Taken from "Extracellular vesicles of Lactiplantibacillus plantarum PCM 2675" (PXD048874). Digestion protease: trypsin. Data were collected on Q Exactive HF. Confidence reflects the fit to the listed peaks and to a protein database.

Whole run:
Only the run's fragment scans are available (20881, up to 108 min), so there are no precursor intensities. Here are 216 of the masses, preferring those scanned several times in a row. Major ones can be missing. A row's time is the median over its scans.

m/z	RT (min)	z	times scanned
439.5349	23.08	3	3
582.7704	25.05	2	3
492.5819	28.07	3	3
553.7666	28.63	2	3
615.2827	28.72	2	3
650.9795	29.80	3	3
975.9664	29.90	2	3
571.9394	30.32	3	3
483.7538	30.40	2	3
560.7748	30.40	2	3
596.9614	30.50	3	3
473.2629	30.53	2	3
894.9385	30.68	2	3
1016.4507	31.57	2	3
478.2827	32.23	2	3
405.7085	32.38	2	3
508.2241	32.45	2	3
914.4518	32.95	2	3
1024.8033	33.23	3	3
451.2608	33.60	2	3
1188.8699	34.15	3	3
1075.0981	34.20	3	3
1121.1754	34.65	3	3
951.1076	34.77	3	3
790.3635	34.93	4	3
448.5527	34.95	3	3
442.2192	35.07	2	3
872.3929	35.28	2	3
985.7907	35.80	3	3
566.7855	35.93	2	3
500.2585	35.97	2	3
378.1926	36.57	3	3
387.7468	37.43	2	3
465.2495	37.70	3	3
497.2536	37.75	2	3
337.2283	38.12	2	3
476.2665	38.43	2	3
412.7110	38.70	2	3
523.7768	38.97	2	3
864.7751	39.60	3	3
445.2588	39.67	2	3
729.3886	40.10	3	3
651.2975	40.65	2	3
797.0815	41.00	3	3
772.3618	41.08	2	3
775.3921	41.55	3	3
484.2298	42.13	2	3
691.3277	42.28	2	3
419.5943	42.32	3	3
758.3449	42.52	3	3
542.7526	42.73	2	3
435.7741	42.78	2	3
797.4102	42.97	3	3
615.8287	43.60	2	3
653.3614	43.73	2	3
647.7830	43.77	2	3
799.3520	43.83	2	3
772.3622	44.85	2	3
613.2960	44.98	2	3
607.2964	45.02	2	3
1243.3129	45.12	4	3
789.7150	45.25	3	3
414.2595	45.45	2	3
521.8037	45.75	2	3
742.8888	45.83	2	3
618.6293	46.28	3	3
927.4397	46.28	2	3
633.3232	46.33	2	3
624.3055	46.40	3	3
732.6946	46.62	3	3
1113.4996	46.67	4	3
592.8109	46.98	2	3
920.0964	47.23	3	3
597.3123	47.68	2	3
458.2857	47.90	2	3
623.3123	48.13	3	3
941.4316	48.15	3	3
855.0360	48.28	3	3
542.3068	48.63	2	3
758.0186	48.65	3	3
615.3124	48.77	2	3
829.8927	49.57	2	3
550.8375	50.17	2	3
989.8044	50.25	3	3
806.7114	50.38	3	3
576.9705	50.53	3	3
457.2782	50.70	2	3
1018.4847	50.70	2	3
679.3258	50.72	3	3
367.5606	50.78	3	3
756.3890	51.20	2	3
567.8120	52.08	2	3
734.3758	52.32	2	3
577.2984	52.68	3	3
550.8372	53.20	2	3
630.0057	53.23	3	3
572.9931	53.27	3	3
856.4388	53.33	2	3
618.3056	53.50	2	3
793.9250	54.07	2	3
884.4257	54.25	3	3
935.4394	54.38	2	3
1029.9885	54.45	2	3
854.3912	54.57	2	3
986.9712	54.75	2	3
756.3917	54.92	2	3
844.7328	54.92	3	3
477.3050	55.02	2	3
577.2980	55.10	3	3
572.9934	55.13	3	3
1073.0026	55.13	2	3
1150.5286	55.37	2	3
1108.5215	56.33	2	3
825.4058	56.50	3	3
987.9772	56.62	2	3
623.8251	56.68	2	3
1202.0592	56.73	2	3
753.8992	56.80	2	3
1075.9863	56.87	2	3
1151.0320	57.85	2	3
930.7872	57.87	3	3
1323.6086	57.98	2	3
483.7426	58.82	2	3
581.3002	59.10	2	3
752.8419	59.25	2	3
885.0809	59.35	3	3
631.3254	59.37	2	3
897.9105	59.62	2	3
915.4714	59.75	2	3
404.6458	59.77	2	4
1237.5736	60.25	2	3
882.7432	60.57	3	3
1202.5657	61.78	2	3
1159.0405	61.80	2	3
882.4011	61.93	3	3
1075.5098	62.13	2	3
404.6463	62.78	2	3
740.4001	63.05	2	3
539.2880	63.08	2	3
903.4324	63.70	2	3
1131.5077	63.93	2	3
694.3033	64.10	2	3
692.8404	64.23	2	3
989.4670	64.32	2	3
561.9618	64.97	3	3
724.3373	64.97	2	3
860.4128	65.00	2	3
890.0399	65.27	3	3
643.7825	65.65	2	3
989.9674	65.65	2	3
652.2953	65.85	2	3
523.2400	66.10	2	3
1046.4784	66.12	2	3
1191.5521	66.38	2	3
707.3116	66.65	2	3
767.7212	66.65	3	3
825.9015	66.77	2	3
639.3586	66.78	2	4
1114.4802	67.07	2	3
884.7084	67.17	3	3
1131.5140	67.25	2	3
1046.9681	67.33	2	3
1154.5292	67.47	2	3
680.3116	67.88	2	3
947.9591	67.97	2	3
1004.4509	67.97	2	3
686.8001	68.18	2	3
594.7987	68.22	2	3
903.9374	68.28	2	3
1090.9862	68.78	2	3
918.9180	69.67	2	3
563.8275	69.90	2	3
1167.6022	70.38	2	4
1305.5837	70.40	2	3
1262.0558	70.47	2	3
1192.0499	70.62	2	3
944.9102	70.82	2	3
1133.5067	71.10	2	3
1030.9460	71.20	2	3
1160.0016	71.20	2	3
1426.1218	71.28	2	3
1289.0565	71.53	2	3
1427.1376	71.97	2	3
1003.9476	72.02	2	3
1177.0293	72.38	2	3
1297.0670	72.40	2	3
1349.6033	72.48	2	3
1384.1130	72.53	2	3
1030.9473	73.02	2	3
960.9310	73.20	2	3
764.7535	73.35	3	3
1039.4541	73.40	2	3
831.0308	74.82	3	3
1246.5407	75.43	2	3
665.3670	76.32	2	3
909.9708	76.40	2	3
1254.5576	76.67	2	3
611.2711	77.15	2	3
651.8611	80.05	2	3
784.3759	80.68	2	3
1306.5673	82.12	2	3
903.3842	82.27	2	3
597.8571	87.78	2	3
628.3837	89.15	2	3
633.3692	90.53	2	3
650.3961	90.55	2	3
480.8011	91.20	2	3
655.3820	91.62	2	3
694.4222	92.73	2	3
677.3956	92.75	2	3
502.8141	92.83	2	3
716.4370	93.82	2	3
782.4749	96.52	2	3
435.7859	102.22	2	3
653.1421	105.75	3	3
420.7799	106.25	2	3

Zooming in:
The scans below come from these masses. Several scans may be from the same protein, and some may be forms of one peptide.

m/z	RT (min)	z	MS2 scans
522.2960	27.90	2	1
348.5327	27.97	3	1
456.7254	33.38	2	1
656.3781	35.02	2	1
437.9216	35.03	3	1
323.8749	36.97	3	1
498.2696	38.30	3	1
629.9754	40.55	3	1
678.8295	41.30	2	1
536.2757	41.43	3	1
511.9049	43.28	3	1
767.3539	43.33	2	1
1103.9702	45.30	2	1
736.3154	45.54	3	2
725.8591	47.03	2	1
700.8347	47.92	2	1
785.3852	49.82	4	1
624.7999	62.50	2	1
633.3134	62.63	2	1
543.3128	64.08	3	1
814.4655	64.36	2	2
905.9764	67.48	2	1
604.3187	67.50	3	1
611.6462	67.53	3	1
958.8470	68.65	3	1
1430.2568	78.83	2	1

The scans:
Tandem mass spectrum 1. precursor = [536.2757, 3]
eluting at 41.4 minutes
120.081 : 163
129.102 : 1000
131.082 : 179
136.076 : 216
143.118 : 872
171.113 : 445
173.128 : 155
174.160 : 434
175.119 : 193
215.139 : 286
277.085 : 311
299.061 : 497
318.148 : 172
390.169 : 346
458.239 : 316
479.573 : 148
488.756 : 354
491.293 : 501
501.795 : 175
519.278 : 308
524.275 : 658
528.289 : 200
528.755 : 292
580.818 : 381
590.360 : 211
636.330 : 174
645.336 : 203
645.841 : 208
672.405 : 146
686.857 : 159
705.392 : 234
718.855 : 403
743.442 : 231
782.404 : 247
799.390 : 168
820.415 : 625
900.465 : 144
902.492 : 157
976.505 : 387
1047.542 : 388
Proposed peptide: AVM(+15.99)ELAGVDDVTSKR
ID confidence: very strong
Protein: Small ribosomal subunit protein uS5 (rpsE, Q88XW9, Lactiplantibacillus plantarum)
Identified fragments: 143.118 (a2); 171.113 (b2); 175.119 (y1); 277.085 (internal M(+15.99)E); 318.148 (b3); 390.169 (internal M(+15.99)EL); 479.573 (y13(3+)); 488.756 (y9(2+)); 491.293 (y4); 524.275 (y10(2+)); 580.818 (y11(2+)); 590.360 (y5); 636.330 (y12-18(2+)); 645.336 (y12(2+)); 645.841 (y12(2+) isotope); 686.857 (y13-64(2+)); 705.392 (y6); 718.855 (y13(2+)); 820.415 (y7); 976.505 (y9); 1047.542 (y10)

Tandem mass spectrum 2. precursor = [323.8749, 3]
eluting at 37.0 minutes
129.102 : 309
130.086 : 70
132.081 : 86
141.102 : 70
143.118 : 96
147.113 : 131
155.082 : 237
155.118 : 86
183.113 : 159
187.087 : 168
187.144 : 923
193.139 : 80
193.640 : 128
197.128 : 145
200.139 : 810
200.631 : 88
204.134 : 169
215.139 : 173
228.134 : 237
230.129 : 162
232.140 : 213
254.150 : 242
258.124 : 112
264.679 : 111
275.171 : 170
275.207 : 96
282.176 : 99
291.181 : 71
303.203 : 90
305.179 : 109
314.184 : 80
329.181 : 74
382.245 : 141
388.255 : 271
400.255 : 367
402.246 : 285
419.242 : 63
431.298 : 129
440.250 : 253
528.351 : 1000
Proposed peptide: unknown

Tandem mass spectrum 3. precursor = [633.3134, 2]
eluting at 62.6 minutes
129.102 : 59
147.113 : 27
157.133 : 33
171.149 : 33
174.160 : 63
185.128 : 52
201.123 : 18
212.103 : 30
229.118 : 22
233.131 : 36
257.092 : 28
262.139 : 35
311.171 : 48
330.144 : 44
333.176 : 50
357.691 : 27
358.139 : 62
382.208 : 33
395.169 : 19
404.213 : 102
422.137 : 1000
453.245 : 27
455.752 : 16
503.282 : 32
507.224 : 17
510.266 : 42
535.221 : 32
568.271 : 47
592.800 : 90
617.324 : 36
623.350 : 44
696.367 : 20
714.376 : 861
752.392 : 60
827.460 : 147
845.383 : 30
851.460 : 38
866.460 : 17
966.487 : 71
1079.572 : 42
Proposed peptide: QYM(+15.99)LPNVAADK
ID confidence: very strong
Protein: Acid shock protein (Lp19_1013, A0A0G9FCV9, Lactiplantibacillus plantarum)
Identified fragments: 129.102 (y1-18); 147.113 (y1); 212.103 (internal PN); 262.139 (y2); 311.171 (internal PNV); 333.176 (y3); 357.691 (y7(2+)); 382.208 (internal PNVA); 404.213 (y4); 422.137 (b3-17); 453.245 (internal PNVAA); 503.282 (y5); 535.221 (b4-17); 568.271 (internal PNVAAD); 617.324 (y6); 696.367 (y7-18); 714.376 (y7); 827.460 (y8); 845.383 (b7-17)
Probable co-eluting peptide: LALDVEIATYR, 2+, precursor 632.35. Ions: 185.128 (b2); 510.266 (y4); 623.350 (y5); 752.392 (y6); 851.460 (y7); 966.487 (y8); 1079.572 (y9)

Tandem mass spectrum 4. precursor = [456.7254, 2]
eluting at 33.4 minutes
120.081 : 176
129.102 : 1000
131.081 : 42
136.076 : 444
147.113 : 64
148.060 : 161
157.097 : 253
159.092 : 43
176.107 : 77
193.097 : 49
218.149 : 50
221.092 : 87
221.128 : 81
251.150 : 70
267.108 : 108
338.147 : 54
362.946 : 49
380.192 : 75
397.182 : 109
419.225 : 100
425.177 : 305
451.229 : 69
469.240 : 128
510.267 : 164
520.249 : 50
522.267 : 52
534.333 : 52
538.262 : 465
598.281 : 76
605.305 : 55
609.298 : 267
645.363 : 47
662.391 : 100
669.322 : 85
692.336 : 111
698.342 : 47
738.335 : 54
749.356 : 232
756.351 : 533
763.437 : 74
Proposed peptide: GVSAEHLAE
ID confidence: very strong
Protein: Small ribosomal subunit protein uS5 (rpsE, Q88XW9, Lactiplantibacillus plantarum)
Identified fragments: 129.102 (a2); 148.060 (y1); 157.097 (b2); 338.147 (internal AEH); 380.192 (internal EHL); 425.177 (internal SAEH); 451.229 (y4-18); 469.240 (y4); 598.281 (y5); 669.322 (y6); 738.335 (y7-18); 756.351 (y7)

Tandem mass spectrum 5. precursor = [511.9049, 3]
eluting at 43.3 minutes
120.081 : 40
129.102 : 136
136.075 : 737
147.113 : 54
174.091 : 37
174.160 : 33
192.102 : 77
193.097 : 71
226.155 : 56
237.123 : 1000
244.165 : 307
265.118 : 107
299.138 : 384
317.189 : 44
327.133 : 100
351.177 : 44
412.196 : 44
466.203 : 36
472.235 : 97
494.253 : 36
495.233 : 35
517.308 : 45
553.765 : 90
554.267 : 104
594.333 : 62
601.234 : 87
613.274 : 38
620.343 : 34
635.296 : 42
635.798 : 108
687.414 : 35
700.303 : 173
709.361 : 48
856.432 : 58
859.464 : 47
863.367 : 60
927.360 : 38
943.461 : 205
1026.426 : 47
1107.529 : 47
Proposed peptide: TYYYSFDHNVPK
ID confidence: very strong
Protein: Metalloproteinase (NAB2_0129, A0AAP1JIH3, Lactiplantibacillus plantarum)
Identified fragments: 120.081 (imm(F)); 129.102 (y1-18); 136.075 (imm(Y)); 147.113 (y1); 226.155 (y2-18); 237.123 (a2); 244.165 (y2); 265.118 (b2); 299.138 (internal YY-28); 327.133 (internal YY); 351.177 (internal HNV); 466.203 (internal DHNV); 472.235 (y8(2+)); 553.765 (y9(2+)); 554.267 (y9(2+) isotope); 594.333 (y5); 635.296 (y10(2+)); 709.361 (y6); 856.432 (y7); 943.461 (y8)

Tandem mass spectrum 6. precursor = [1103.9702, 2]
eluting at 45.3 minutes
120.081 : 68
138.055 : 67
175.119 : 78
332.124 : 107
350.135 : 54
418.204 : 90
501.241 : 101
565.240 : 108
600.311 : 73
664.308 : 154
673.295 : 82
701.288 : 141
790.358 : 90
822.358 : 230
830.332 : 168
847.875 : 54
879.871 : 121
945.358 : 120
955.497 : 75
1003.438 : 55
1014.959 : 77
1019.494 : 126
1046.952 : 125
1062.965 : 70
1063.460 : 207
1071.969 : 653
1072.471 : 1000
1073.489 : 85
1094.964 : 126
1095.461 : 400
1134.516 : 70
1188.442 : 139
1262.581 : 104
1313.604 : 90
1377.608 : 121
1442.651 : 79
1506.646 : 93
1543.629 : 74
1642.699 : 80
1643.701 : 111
Proposed peptide: DSFVDHEDQDQNIVM(+15.99)NER
ID confidence: very strong
Protein: Acid shock protein (Lp19_1013, A0A0G9FCV9, Lactiplantibacillus plantarum)
Identified fragments: 120.081 (imm(F)); 175.119 (y1); 332.124 (b3-18); 350.135 (b3); 418.204 (y3); 501.241 (y4-64); 565.240 (y4); 600.311 (y5-64); 664.308 (y5); 673.295 (a6); 701.288 (b6); 790.358 (y13-64(2+)); 822.358 (y13(2+)); 830.332 (b7); 847.875 (y14-64(2+)); 879.871 (y14(2+)); 945.358 (b8); 955.497 (y8-64); 1019.494 (y8); 1071.969 (precursor-64(2+)); 1072.471 (precursor-64(2+) isotope); 1094.964 (precursor-18(2+)); 1095.461 (precursor-17(2+)); 1134.516 (y9); 1188.442 (b10); 1262.581 (y10); 1313.604 (y11-64); 1377.608 (y11); 1442.651 (y12-64); 1506.646 (y12); 1543.629 (b13); 1642.699 (b14); 1643.701 (y13)

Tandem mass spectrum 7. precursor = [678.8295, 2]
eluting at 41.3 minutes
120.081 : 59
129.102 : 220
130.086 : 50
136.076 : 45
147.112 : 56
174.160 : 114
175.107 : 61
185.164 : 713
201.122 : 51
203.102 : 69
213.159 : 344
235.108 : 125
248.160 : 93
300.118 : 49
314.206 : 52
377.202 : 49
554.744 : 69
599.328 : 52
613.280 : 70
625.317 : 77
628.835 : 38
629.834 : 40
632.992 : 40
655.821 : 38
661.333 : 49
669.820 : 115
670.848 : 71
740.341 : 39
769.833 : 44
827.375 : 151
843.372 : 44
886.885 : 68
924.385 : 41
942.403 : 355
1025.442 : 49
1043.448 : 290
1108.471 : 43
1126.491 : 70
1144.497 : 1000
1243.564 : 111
Proposed peptide: IVTTDSDTFETK
ID confidence: very strong
Protein: Thioredoxin reductase (trxB, A0ABD7ISI4, Lactiplantibacillus pentosus)
Identified fragments: 120.081 (imm(F)); 129.102 (y1-18); 130.086 (y1-17); 147.112 (y1); 175.107 (internal TT-28); 185.164 (a2); 201.122 (internal VT); 203.102 (internal TT); 213.159 (b2); 248.160 (y2); 314.206 (b3); 377.202 (y3); 613.280 (y11-18(2+)); 625.317 (y5); 669.820 (precursor-18(2+)); 740.341 (y6); 827.375 (y7); 924.385 (y8-18); 942.403 (y8); 1025.442 (y9-18); 1043.448 (y9); 1126.491 (y10-18); 1144.497 (y10); 1243.564 (y11)

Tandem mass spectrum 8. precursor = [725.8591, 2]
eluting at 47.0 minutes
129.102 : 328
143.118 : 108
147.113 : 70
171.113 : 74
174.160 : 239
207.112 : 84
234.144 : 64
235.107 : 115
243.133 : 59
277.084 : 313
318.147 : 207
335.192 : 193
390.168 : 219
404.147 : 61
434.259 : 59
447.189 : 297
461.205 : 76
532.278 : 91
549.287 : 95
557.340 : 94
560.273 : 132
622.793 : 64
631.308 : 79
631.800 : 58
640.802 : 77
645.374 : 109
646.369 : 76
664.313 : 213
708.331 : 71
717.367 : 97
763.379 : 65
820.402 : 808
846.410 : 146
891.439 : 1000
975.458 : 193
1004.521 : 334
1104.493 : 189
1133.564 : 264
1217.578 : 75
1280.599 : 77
Compared with scan 1, this peptide measures about 156.10 Da lighter. Shared peaks include that scan's b2 and b3. Shifted by that mass: scan 1's y4 to 335.192 (y3 here), y5 to 434.259 (y4 here), y6 to 549.287 (y5 here), y7 to 664.313 (y6 here), y9 to 820.402 (y8 here).
Proposed peptide: AVM(+15.99)ELAGVDDVTSK
ID confidence: very strong
Protein: Small ribosomal subunit protein uS5 (rpsE, Q88XW9, Lactiplantibacillus plantarum)
Identified fragments: 129.102 (y1-18); 143.118 (a2); 147.113 (y1); 171.113 (b2); 234.144 (y2); 243.133 (internal EL); 277.084 (internal M(+15.99)E); 318.147 (b3); 335.192 (y3); 390.168 (internal M(+15.99)EL); 434.259 (y4); 447.189 (b4); 461.205 (internal M(+15.99)ELA); 532.278 (a5); 549.287 (y5); 560.273 (b5); 631.308 (b6); 631.800 (y12-18(2+)); 640.802 (y12(2+)); 664.313 (y6); 763.379 (y7); 820.402 (y8); 891.439 (y9); 1004.521 (y10); 1133.564 (y11); 1217.578 (b12); 1280.599 (y12)

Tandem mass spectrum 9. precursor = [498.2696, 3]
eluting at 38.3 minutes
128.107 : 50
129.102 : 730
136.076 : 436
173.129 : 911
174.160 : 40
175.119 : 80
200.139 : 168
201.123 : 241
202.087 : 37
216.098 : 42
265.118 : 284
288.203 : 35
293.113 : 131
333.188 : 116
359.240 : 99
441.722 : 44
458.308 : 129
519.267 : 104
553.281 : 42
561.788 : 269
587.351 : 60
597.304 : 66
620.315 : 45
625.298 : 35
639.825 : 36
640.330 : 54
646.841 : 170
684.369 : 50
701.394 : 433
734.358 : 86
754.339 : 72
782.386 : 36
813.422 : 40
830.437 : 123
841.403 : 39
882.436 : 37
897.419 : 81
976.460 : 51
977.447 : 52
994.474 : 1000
Proposed peptide: TVVAKPYNTWASR
ID confidence: very strong
Protein: Uncharacterized protein (JH395_08560, A0A0M5IVC0, Lactiplantibacillus plantarum)
Identified fragments: 136.076 (imm(Y)); 173.129 (a2); 175.119 (y1); 200.139 (internal AK); 201.123 (b2); 216.098 (internal NT); 333.188 (y3); 519.267 (y4); 553.281 (y9-17(2+)); 561.788 (y9(2+)); 597.304 (y10(2+)); 620.315 (y5); 646.841 (y11(2+)); 734.358 (y6); 897.419 (y7); 976.460 (y8-18); 977.447 (y8-17); 994.474 (y8)
Probable co-eluting peptide: YENEVALR, 2+, precursor 497.25. Ions: 288.203 (y2); 293.113 (b2); 359.240 (y3); 458.308 (y4); 587.351 (y5); 701.394 (y6); 830.437 (y7)

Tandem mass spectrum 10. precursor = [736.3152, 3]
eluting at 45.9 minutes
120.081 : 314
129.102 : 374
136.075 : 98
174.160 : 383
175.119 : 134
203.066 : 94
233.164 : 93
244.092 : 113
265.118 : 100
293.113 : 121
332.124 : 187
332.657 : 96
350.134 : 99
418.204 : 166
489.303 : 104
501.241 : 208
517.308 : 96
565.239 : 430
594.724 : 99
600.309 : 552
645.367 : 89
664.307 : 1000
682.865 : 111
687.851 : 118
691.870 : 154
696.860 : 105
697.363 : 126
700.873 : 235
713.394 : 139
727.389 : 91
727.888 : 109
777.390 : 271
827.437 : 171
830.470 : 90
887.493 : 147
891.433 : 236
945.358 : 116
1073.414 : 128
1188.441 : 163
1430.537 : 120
Same neutral mass as scan 6, in a different charge state. Recurring here: scan 6's b3, b8, b10, y1, y3, y4 and y5.
Proposed peptide: DSFVDHEDQDQNIVM(+15.99)NER
ID confidence: very strong
Protein: Acid shock protein (Lp19_1013, A0A0G9FCV9, Lactiplantibacillus plantarum)
Identified fragments: 120.081 (imm(F)); 175.119 (y1); 203.066 (b2); 244.092 (internal DQ); 332.124 (b3-18); 332.657 (y5(2+)); 350.134 (b3); 418.204 (y3); 501.241 (y8-18(2+)); 565.239 (y4); 594.724 (b10(2+)); 600.309 (y5-64); 664.307 (y5); 713.394 (y6-64); 777.390 (y6); 827.437 (y7-64); 891.433 (y7); 945.358 (b8); 1073.414 (b9); 1188.441 (b10); 1430.537 (b12)

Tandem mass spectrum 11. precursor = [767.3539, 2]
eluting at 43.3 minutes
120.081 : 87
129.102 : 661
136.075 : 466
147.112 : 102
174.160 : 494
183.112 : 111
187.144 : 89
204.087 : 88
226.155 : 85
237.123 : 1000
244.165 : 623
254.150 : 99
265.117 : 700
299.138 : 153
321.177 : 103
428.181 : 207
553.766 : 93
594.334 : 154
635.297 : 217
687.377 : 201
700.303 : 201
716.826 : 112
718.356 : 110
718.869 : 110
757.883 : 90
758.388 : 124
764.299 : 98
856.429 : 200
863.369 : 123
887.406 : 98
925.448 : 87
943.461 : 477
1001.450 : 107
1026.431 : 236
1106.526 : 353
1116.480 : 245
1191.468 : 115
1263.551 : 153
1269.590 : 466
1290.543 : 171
The same neutral mass as scan 5, in a different charge state and at about the same time. Shared peaks include scan 5's b2, y1, y2, y5, y7, y8, y9(2+) and y10(2+).
Proposed peptide: TYYYSFDHNVPK
ID confidence: very strong
Protein: Metalloproteinase (NAB2_0129, A0AAP1JIH3, Lactiplantibacillus plantarum)
Identified fragments: 120.081 (imm(F)); 129.102 (y1-18); 136.075 (imm(Y)); 147.112 (y1); 226.155 (y2-18); 237.123 (a2); 244.165 (y2); 265.117 (b2); 428.181 (b3); 553.766 (y9(2+)); 594.334 (y5); 635.297 (y10(2+)); 716.826 (y11(2+)); 856.429 (y7); 925.448 (y8-18); 943.461 (y8); 1106.526 (y9); 1191.468 (b9); 1269.590 (y10); 1290.543 (b10)
Probable co-eluting peptide: LSAFDNTNTSYSSK, 2+, precursor 767.86. Ions: 321.177 (y3); 887.406 (y8); 1001.450 (y9); 1116.480 (y10); 1263.551 (y11)

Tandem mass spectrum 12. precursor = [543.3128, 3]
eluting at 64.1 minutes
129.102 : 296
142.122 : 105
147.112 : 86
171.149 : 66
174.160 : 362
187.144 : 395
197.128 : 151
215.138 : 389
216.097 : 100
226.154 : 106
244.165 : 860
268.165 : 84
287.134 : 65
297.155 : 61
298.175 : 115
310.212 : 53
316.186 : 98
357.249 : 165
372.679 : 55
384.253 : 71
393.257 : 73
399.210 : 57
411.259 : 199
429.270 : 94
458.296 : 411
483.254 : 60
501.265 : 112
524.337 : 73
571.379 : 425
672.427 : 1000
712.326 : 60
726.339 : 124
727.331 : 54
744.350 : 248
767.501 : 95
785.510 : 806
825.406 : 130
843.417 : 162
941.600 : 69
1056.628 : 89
Proposed peptide: ITASQADGVLTITLPK
ID confidence: very strong
Protein: Acid shock protein (Lp19_1013, A0A0G9FCV9, Lactiplantibacillus plantarum)
Identified fragments: 129.102 (y1-18); 147.112 (y1); 187.144 (a2); 197.128 (b2-18); 215.138 (b2); 216.097 (internal SQ); 226.154 (y2-18); 244.165 (y2); 268.165 (b3-18); 287.134 (internal ASQ); 298.175 (internal TIT-18); 316.186 (internal TIT); 357.249 (y3); 384.253 (y7-18(2+)); 393.257 (y7(2+)); 429.270 (internal LTIT); 458.296 (y4); 483.254 (b5-18); 501.265 (b5); 571.379 (y5); 672.427 (y6); 726.339 (b8-18); 744.350 (b8); 767.501 (y7-18); 785.510 (y7); 825.406 (b9-18); 843.417 (b9); 941.600 (y9); 1056.628 (y10)

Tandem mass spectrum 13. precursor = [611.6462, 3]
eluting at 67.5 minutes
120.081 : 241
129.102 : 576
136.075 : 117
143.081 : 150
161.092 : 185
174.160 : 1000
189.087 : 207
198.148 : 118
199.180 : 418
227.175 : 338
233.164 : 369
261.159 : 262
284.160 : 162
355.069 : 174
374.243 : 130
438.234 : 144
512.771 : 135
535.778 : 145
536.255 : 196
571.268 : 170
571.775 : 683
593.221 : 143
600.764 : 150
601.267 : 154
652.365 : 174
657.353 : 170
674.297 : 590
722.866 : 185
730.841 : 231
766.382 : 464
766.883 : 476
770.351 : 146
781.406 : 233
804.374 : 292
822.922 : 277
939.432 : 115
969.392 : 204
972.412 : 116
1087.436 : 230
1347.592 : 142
Proposed peptide: STLSSADIAALETIYQK plus a sodium ion in place of a proton (+21.982 Da), site not determined
ID confidence: weak
Protein: Metalloproteinase (NAB2_0129, A0AAP1JIH3, Lactiplantibacillus plantarum), if the peptide is right
Identified fragments: 129.102 (y1-18); 136.075 (imm(Y)); 161.092 (a2); 189.087 (b2); 284.160 (b3-18); 438.234 (y3); 652.365 (y5); 722.866 (y13(2+)); 766.382 (y14(2+)); 766.883 (y14(2+) isotope); 781.406 (y6); 822.922 (y15(2+)); 939.432 (b10)

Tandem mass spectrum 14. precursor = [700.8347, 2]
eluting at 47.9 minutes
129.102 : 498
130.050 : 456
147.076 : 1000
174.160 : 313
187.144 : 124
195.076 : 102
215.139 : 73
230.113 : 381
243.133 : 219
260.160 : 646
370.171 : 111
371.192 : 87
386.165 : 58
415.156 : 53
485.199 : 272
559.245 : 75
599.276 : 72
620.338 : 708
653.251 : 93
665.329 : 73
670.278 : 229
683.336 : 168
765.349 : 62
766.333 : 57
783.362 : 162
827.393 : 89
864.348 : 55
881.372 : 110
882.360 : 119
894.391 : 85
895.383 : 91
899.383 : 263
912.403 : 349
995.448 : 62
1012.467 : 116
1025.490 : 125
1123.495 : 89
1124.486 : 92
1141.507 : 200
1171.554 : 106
Proposed peptide: TQPSANDGQIEIQ
ID confidence: very strong
Protein: Acid shock protein (Lp19_1013, A0A0G9FCV9, Lactiplantibacillus plantarum)
Identified fragments: 130.050 (y1-17); 147.076 (y1); 230.113 (b2); 243.133 (y2-17); 260.160 (y2); 370.171 (internal PSAN); 371.192 (y3-18); 415.156 (internal NDGQ); 485.199 (internal PSAND); 599.276 (b6); 881.372 (b9-18); 882.360 (b9-17); 899.383 (b9); 995.448 (b10-17); 1012.467 (b10); 1123.495 (b11-18); 1124.486 (b11-17); 1141.507 (b11); 1171.554 (y11)

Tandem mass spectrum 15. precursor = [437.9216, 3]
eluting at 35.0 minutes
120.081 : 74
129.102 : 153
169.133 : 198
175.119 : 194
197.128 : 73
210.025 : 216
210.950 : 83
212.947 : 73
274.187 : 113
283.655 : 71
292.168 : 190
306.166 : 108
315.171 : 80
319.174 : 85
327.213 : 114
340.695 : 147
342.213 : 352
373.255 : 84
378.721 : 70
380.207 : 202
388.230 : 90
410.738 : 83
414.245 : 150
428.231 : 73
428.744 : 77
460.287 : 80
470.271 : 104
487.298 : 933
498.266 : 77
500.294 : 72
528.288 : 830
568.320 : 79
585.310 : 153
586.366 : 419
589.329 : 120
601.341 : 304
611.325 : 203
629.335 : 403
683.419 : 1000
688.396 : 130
Proposed peptide: RLGSNTPVNVVR
ID confidence: very strong
Protein: Small ribosomal subunit protein uS5 (rpsE, Q88XW9, Lactiplantibacillus plantarum)
Identified fragments: 169.133 (internal PV-28); 175.119 (y1); 197.128 (internal PV); 274.187 (y2); 306.166 (b6-18(2+)); 315.171 (b6(2+)); 327.213 (b3); 342.213 (y6(2+)); 373.255 (y3); 414.245 (b4); 470.271 (y4-17); 487.298 (y4); 500.294 (a5); 528.288 (b5); 586.366 (y5); 601.341 (a6); 611.325 (b6-18); 629.335 (b6); 683.419 (y6)

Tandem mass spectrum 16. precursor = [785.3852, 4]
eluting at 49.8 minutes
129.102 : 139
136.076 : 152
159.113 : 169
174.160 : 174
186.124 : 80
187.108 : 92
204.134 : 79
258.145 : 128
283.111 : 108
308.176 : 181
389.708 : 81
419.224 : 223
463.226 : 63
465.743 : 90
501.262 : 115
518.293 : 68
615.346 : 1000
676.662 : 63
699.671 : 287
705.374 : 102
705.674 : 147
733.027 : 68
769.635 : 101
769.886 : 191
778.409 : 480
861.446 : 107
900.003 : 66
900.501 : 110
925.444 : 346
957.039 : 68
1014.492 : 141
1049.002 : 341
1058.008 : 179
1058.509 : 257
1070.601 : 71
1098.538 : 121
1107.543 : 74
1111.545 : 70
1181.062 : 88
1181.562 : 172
Proposed peptide: SVAVHELGHALGLDHSSSTESVM(+15.99)YPVSQGK
ID confidence: strong
Protein: Metalloproteinase (NAB2_0129, A0AAP1JIH3, Lactiplantibacillus plantarum)
Identified fragments: 129.102 (y1-18); 136.076 (imm(Y)); 159.113 (a2); 186.124 (y2-18); 187.108 (b2); 204.134 (y2); 258.145 (b3); 308.176 (y6(2+)); 389.708 (y7(2+)); 419.224 (y4); 463.226 (y8(2+)); 465.743 (b9(2+)); 501.262 (b10(2+)); 518.293 (y5); 615.346 (y6); 676.662 (b20(3+)); 705.674 (b21(3+)); 778.409 (y7); 861.446 (y8-64); 925.444 (y8); 1014.492 (b20(2+)); 1049.002 (b21-18(2+)); 1058.008 (b21(2+)); 1058.509 (b21(2+) isotope); 1098.538 (b22-18(2+)); 1107.543 (b22(2+)); 1111.545 (y10); 1181.062 (b23(2+)); 1181.562 (b23(2+) isotope)

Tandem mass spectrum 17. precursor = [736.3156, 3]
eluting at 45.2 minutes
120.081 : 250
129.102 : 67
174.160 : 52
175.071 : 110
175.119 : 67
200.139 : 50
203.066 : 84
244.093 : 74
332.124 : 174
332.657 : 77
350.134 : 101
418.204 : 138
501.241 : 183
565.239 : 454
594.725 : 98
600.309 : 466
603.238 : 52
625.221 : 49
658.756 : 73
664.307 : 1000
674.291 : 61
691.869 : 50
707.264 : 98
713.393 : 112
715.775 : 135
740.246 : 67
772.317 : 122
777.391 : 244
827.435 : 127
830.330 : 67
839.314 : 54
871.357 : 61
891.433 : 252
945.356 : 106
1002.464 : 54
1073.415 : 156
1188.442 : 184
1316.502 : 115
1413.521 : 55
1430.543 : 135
The same neutral mass as scan 6, in a different charge state and at about the same time. Recurring here: that scan's b3, b7, b8, b10, y1, y3, y4 and y5.
Proposed peptide: DSFVDHEDQDQNIVM(+15.99)NER
ID confidence: very strong
Protein: Acid shock protein (Lp19_1013, A0A0G9FCV9, Lactiplantibacillus plantarum)
Identified fragments: 120.081 (imm(F)); 175.071 (a2); 175.119 (y1); 203.066 (b2); 244.093 (internal DQ); 332.124 (b3-18); 332.657 (y5(2+)); 350.134 (b3); 418.204 (y3); 501.241 (y8-18(2+)); 565.239 (y4); 594.725 (b10(2+)); 600.309 (y5-64); 658.756 (b11(2+)); 664.307 (y5); 707.264 (b12-17(2+)); 713.393 (y6-64); 715.775 (b12(2+)); 772.317 (b13(2+)); 777.391 (y6); 827.435 (y7-64); 830.330 (b7); 871.357 (y14-17(2+)); 891.433 (y7); 945.356 (b8); 1002.464 (y8-17); 1073.415 (b9); 1188.442 (b10); 1316.502 (b11); 1413.521 (b12-17); 1430.543 (b12)

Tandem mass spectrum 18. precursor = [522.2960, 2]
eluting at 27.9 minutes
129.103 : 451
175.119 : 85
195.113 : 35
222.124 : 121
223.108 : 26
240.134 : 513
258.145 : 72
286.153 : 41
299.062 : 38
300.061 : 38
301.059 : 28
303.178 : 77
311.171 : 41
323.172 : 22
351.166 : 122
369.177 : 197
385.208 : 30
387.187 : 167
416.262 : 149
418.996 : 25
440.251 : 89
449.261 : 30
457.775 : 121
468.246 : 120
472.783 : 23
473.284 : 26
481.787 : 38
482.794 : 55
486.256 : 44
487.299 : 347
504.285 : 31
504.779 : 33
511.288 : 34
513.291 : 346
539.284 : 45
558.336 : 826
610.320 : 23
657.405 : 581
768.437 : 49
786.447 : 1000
Proposed peptide: EKEVAAIQR
ID confidence: very strong
Protein: Uncharacterized protein (JH395_08560, A0A0M5IVC0, Lactiplantibacillus plantarum)
Identified fragments: 175.119 (y1); 240.134 (b2-18); 258.145 (b2); 286.153 (y2-17); 303.178 (y2); 369.177 (b3-18); 387.187 (b3); 416.262 (y3); 449.261 (y8-17(2+)); 457.775 (y8(2+)); 468.246 (b4-18); 486.256 (b4); 487.299 (y4); 513.291 (precursor-18(2+)); 539.284 (b5-18); 558.336 (y5); 610.320 (b6-18); 657.405 (y6); 768.437 (y7-18); 786.447 (y7)

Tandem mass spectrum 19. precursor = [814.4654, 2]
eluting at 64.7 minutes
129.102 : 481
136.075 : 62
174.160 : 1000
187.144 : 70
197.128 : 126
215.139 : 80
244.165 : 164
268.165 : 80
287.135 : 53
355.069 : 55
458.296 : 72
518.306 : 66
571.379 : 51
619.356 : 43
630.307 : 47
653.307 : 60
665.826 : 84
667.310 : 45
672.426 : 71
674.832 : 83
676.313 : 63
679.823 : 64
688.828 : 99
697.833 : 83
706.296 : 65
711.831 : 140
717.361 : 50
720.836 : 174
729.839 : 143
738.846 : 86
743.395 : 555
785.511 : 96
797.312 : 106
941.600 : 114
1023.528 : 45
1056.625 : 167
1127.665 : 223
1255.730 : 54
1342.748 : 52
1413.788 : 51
Same neutral mass as scan 12, at another charge. Recurring here: scan 12's b2, y2, y4, y5, y6, y7, y9 and y10.
Proposed peptide: ITASQADGVLTITLPK
ID confidence: very strong
Protein: Acid shock protein (Lp19_1013, A0A0G9FCV9, Lactiplantibacillus plantarum)
Identified fragments: 129.102 (y1-18); 187.144 (a2); 197.128 (b2-18); 215.139 (b2); 244.165 (y2); 268.165 (b3-18); 287.135 (internal ASQ); 458.296 (y4); 571.379 (y5); 619.356 (y12-18(2+)); 672.426 (y6); 785.511 (y7); 941.600 (y9); 1056.625 (y10); 1127.665 (y11); 1255.730 (y12); 1342.748 (y13); 1413.788 (y14)

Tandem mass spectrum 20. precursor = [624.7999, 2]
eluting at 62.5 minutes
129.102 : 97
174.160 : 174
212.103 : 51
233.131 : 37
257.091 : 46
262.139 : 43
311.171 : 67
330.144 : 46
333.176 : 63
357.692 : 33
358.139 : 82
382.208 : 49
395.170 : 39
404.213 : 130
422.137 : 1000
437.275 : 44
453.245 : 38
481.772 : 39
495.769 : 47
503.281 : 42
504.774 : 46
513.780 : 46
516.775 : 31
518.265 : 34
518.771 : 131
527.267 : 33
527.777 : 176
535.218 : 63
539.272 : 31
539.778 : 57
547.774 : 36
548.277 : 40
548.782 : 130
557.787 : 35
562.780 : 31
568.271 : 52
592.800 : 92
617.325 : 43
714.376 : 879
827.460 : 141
Compared with scan 3, the neutral mass is about 17.03 Da lighter. The peaks in common include scan 3's y2, y3, y4, y5, y6, y7, y7(2+) and y8.
Proposed peptide: (-17.03)-QYM(+15.99)LPNVAADK
ID confidence: very strong
Protein: Acid shock protein (Lp19_1013, A0A0G9FCV9, Lactiplantibacillus plantarum)
Identified fragments: 129.102 (y1-18); 212.103 (internal PN); 257.091 (b2-18); 262.139 (y2); 311.171 (internal PNV); 333.176 (y3); 357.692 (y7(2+)); 358.139 (b3-64); 382.208 (internal PNVA); 404.213 (y4); 422.137 (b3); 453.245 (internal PNVAA); 503.281 (y5); 535.218 (b4); 568.271 (b5-64); 592.800 (precursor-64(2+)); 617.325 (y6); 714.376 (y7); 827.460 (y8)

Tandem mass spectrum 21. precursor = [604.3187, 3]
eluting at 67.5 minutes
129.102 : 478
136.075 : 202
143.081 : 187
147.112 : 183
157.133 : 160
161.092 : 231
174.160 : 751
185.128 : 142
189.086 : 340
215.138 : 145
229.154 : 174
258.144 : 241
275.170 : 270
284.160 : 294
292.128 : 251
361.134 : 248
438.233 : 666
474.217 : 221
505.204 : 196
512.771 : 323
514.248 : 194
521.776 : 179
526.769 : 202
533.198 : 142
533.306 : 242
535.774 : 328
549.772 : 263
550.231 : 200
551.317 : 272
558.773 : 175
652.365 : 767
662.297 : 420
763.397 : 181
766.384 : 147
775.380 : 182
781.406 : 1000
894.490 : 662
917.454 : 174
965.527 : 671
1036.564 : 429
Proposed peptide: STLSSADIAALETIYQK
ID confidence: very strong
Protein: Metalloproteinase (NAB2_0129, A0AAP1JIH3, Lactiplantibacillus plantarum)
Identified fragments: 129.102 (y1-18); 136.075 (imm(Y)); 143.081 (internal AA); 147.112 (y1); 157.133 (internal IA-28); 161.092 (a2); 185.128 (internal IA); 189.086 (b2); 215.138 (internal TL); 258.144 (y2-17); 275.170 (y2); 284.160 (b3-18); 292.128 (internal YQ); 361.134 (internal SSAD); 438.233 (y3); 533.306 (y4-18); 551.317 (y4); 652.365 (y5); 662.297 (b7); 763.397 (y6-18); 775.380 (b8); 781.406 (y6); 894.490 (y7); 917.454 (b10); 965.527 (y8); 1036.564 (y9)

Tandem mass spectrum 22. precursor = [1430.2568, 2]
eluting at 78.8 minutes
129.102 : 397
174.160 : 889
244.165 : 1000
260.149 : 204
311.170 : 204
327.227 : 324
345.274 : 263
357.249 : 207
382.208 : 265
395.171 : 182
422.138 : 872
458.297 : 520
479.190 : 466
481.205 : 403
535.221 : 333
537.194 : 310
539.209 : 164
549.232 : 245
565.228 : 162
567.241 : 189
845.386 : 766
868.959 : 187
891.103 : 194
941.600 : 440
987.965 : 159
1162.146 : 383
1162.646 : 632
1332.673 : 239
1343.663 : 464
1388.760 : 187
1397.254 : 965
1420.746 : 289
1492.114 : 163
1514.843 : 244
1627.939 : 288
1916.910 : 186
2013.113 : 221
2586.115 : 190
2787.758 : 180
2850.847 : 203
Relative to scan 12, this peptide measures about 1231.58 Da heavier. Shared peaks include that scan's y2, y3, y4 and y9.
Proposed peptide: QYMLPN(+0.98)VAADKITASQADGVLTITLPK
ID confidence: moderate
Other contenders: QYMLPNVAADKITASQADGVLTITLPK picked at isotope +1 (very weak); Q(+0.98)YMLPNVAADKITASQADGVLTITLPK (very weak)
The 1 Da shift has two readings: isotope or deamidation.
Protein: Acid shock protein (Lp19_1013, A0A0G9FCV9, Lactiplantibacillus plantarum)
Identified fragments (best match): 129.102 (y1-18); 244.165 (y2); 357.249 (y3); 395.171 (a3); 458.297 (y4); 941.600 (y9); 1162.646 (y23(2+)); 1514.843 (y15); 1627.939 (y16); 2013.113 (y20)

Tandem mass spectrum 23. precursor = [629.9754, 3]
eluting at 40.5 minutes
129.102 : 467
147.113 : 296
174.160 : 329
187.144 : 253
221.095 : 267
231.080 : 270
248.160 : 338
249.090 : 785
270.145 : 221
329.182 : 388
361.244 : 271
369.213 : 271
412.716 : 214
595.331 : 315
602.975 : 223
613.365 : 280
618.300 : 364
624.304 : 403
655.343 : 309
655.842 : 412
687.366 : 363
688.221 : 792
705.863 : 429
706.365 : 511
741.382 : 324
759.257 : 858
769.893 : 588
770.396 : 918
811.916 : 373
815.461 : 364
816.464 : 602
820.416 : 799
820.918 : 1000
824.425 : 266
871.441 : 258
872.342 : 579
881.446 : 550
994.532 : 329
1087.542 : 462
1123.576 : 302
Proposed peptide: M(+15.99)TTGATSVELGHGGPDITK
ID confidence: very strong
Protein: Metalloproteinase (NAB2_0129, A0AAP1JIH3, Lactiplantibacillus plantarum)
Identified fragments: 129.102 (y1-18); 147.113 (y1); 221.095 (a2); 231.080 (b2-18); 248.160 (y2); 249.090 (b2); 361.244 (y3); 412.716 (y8(2+)); 624.304 (precursor-17(3+)); 655.343 (y13(2+)); 655.842 (y13(2+) isotope); 687.366 (y7); 705.863 (y14(2+)); 706.365 (y14(2+) isotope); 741.382 (y15(2+)); 769.893 (y16(2+)); 770.396 (y16(2+) isotope); 820.416 (y17(2+)); 820.918 (y17(2+) isotope); 824.425 (y8); 881.446 (y9); 994.532 (y10); 1123.576 (y11)

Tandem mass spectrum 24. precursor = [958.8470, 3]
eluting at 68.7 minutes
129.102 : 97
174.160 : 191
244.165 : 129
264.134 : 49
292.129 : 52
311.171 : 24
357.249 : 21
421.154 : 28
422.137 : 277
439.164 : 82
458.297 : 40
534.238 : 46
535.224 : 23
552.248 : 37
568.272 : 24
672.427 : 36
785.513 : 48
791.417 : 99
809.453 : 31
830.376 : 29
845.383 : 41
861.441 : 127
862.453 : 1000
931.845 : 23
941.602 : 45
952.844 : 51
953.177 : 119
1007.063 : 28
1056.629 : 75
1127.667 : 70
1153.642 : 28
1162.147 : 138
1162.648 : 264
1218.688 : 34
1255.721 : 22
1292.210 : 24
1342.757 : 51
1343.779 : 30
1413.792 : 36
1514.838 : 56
Relative to scan 12, the neutral mass is about 1246.60 Da heavier. The peaks in common include that scan's y2, y3, y4, y6, y7, y9 and y10.
Proposed peptide: QYM(+15.99)LPNVAADKITASQADGVLTITLPK
ID confidence: very strong
Protein: Acid shock protein (Lp19_1013, A0A0G9FCV9, Lactiplantibacillus plantarum)
Identified fragments: 129.102 (y1-18); 244.165 (y2); 264.134 (a2); 292.129 (b2); 311.171 (internal PNV); 357.249 (y3); 421.154 (b3-18); 422.137 (b3-17); 439.164 (b3); 458.297 (y4); 534.238 (b4-18); 535.224 (b4-17); 552.248 (b4); 568.272 (internal PNVAAD); 672.427 (y6); 785.513 (y7); 845.383 (b7-17); 941.602 (y9); 952.844 (precursor-18(3+)); 953.177 (precursor-17(3+)); 1007.063 (y20(2+)); 1056.629 (y10); 1127.667 (y11); 1153.642 (y23-17(2+)); 1162.147 (y23(2+)); 1162.648 (y23(2+) isotope); 1218.688 (y24(2+)); 1255.721 (y12); 1292.210 (y25(2+)); 1342.757 (y13); 1413.792 (y14); 1514.838 (y15)

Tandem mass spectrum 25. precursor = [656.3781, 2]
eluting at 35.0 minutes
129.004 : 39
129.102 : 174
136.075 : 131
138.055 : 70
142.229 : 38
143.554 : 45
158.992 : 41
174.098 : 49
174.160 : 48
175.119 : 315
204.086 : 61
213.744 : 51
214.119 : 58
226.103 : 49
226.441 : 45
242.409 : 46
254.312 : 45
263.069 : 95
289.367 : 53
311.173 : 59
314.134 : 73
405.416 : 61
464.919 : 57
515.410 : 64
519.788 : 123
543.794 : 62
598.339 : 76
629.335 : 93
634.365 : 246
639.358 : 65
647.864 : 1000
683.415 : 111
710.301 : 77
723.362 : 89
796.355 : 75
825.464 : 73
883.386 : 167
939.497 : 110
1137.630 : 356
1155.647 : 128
The same neutral mass as scan 15, in a different charge state and at about the same time. Recurring here: scan 15's b6, y1 and y6.
Proposed peptide: RLGSNTPVNVVR
ID confidence: very strong
Protein: Small ribosomal subunit protein uS5 (rpsE, Q88XW9, Lactiplantibacillus plantarum)
Identified fragments: 175.119 (y1); 214.119 (internal VN); 311.173 (internal PVN); 519.788 (b10(2+)); 629.335 (b6); 647.864 (precursor-17(2+)); 683.415 (y6); 825.464 (b8); 939.497 (b9); 1137.630 (b11); 1155.647 (y11)

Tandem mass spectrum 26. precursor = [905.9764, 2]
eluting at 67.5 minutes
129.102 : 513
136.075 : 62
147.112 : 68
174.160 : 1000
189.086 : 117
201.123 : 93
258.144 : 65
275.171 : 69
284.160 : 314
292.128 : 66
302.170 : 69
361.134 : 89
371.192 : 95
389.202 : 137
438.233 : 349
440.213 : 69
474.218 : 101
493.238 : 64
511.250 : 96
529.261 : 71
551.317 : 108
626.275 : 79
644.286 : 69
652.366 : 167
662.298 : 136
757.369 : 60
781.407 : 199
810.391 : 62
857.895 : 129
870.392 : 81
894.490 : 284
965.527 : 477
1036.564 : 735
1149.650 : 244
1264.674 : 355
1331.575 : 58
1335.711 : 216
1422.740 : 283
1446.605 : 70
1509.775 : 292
Same neutral mass as scan 21, in a different charge state and at about the same time. The peaks in common include that scan's y2, y3, y4, y5, y6, y7, y8 and y9.
Proposed peptide: STLSSADIAALETIYQK
ID confidence: very strong
Protein: Metalloproteinase (NAB2_0129, A0AAP1JIH3, Lactiplantibacillus plantarum)
Identified fragments: 129.102 (y1-18); 136.075 (imm(Y)); 147.112 (y1); 189.086 (b2); 201.123 (internal LS); 258.144 (y2-17); 275.171 (y2); 284.160 (b3-18); 292.128 (internal YQ); 302.170 (b3); 361.134 (internal SSAD); 371.192 (b4-18); 389.202 (b4); 438.233 (y3); 529.261 (b6-18); 551.317 (y4); 644.286 (b7-18); 652.366 (y5); 662.298 (b7); 757.369 (b8-18); 781.407 (y6); 894.490 (y7); 965.527 (y8); 1036.564 (y9); 1149.650 (y10); 1264.674 (y11); 1335.711 (y12); 1422.740 (y13); 1509.775 (y14)

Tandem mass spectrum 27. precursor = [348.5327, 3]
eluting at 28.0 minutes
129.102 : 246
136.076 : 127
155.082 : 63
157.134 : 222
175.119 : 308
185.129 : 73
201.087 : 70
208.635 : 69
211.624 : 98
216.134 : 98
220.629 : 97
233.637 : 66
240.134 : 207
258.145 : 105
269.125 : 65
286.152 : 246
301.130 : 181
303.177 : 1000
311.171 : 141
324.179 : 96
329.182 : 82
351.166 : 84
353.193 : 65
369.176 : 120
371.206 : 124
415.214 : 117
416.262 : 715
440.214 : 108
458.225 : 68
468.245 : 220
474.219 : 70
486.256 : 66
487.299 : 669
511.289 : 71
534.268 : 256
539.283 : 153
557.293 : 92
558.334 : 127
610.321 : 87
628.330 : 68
The same neutral mass as scan 18, at another charge and at about the same time. The peaks in common include that scan's b2, b4, y1, y2, y3, y4 and y5.
Proposed peptide: EKEVAAIQR
ID confidence: very strong
Protein: Uncharacterized protein (JH395_08560, A0A0M5IVC0, Lactiplantibacillus plantarum)
Identified fragments: 157.134 (internal AI-28); 175.119 (y1); 185.129 (internal AI); 208.635 (y3(2+)); 240.134 (b2-18); 258.145 (b2); 286.152 (y2-17); 303.177 (y2); 369.176 (b3-18); 416.262 (y3); 468.245 (b4-18); 486.256 (b4); 487.299 (y4); 539.283 (b5-18); 557.293 (b5); 558.334 (y5); 610.321 (b6-18); 628.330 (b6)

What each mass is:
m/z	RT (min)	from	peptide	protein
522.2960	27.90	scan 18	EKEVAAIQR	Uncharacterized protein (A0A0M5IVC0)
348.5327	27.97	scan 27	EKEVAAIQR	Uncharacterized protein (A0A0M5IVC0)
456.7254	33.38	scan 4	GVSAEHLAE	rpsE
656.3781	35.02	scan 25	RLGSNTPVNVVR	rpsE
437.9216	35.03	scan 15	RLGSNTPVNVVR	rpsE
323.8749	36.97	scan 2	unlabelled	-
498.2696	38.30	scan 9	TVVAKPYNTWASR	Uncharacterized protein (A0A0M5IVC0)
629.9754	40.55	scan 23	M(+15.99)TTGATSVELGHGGPDITK	Metalloproteinase (A0AAP1JIH3)
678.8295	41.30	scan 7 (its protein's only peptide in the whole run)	IVTTDSDTFETK	trxB (rests on one peptide)
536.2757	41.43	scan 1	AVM(+15.99)ELAGVDDVTSKR	rpsE
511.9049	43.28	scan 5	TYYYSFDHNVPK	Metalloproteinase (A0AAP1JIH3)
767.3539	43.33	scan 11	TYYYSFDHNVPK	Metalloproteinase (A0AAP1JIH3)
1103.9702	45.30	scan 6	DSFVDHEDQDQNIVM(+15.99)NER	Acid shock protein (A0A0G9FCV9)
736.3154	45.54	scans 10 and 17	DSFVDHEDQDQNIVM(+15.99)NER	Acid shock protein (A0A0G9FCV9)
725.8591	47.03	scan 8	AVM(+15.99)ELAGVDDVTSK	rpsE
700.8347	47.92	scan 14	TQPSANDGQIEIQ	Acid shock protein (A0A0G9FCV9)
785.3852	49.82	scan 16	SVAVHELGHALGLDHSSSTESVM(+15.99)YPVSQGK	Metalloproteinase (A0AAP1JIH3)
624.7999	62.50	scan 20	(-17.03)-QYM(+15.99)LPNVAADK	Acid shock protein (A0A0G9FCV9)
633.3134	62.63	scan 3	QYM(+15.99)LPNVAADK	Acid shock protein (A0A0G9FCV9)
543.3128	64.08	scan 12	ITASQADGVLTITLPK	Acid shock protein (A0A0G9FCV9)
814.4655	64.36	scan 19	ITASQADGVLTITLPK	Acid shock protein (A0A0G9FCV9)
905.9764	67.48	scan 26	STLSSADIAALETIYQK	Metalloproteinase (A0AAP1JIH3)
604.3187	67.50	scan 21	STLSSADIAALETIYQK	Metalloproteinase (A0AAP1JIH3)
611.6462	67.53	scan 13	STLSSADIAALETIYQK and a sodium ion in place of a proton (+21.982 Da), position not fixed by the fragments (only a guess)	Metalloproteinase (A0AAP1JIH3), if the peptide is right
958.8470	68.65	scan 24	QYM(+15.99)LPNVAADKITASQADGVLTITLPK	Acid shock protein (A0A0G9FCV9)
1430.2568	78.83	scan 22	QYMLPN(+0.98)VAADKITASQADGVLTITLPK (uncertain)	Acid shock protein (A0A0G9FCV9)

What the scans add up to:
- Scans 1, 4, 8, 15 and 25: 4 peptides of Small ribosomal subunit protein uS5 (rpsE, Q88XW9, Lactiplantibacillus plantarum). These scans cover residues 113-138 and 158-166 of its 166 residues.
- Scans 3, 6, 10, 12, 14, 17, 19, 20, 22 and 24: 5 peptides of Acid shock protein (Lp19_1013, A0A0G9FCV9, Lactiplantibacillus plantarum). These scans cover residues 76-93 and 101-140 of its 140 residues.
- Scans 5, 11, 16, 21, 23 and 26: 4 peptides of Metalloproteinase (NAB2_0129, A0AAP1JIH3, Lactiplantibacillus plantarum). These scans cover residues 119-130, 172-190 and 218-264 of its 266 residues. Scan 13 may belong here too.
- Scans 9, 18 and 27: 2 peptides of Uncharacterized protein (JH395_08560, A0A0M5IVC0, Lactiplantibacillus plantarum). These scans cover residues 2-14 and 27-35 of its 51 residues.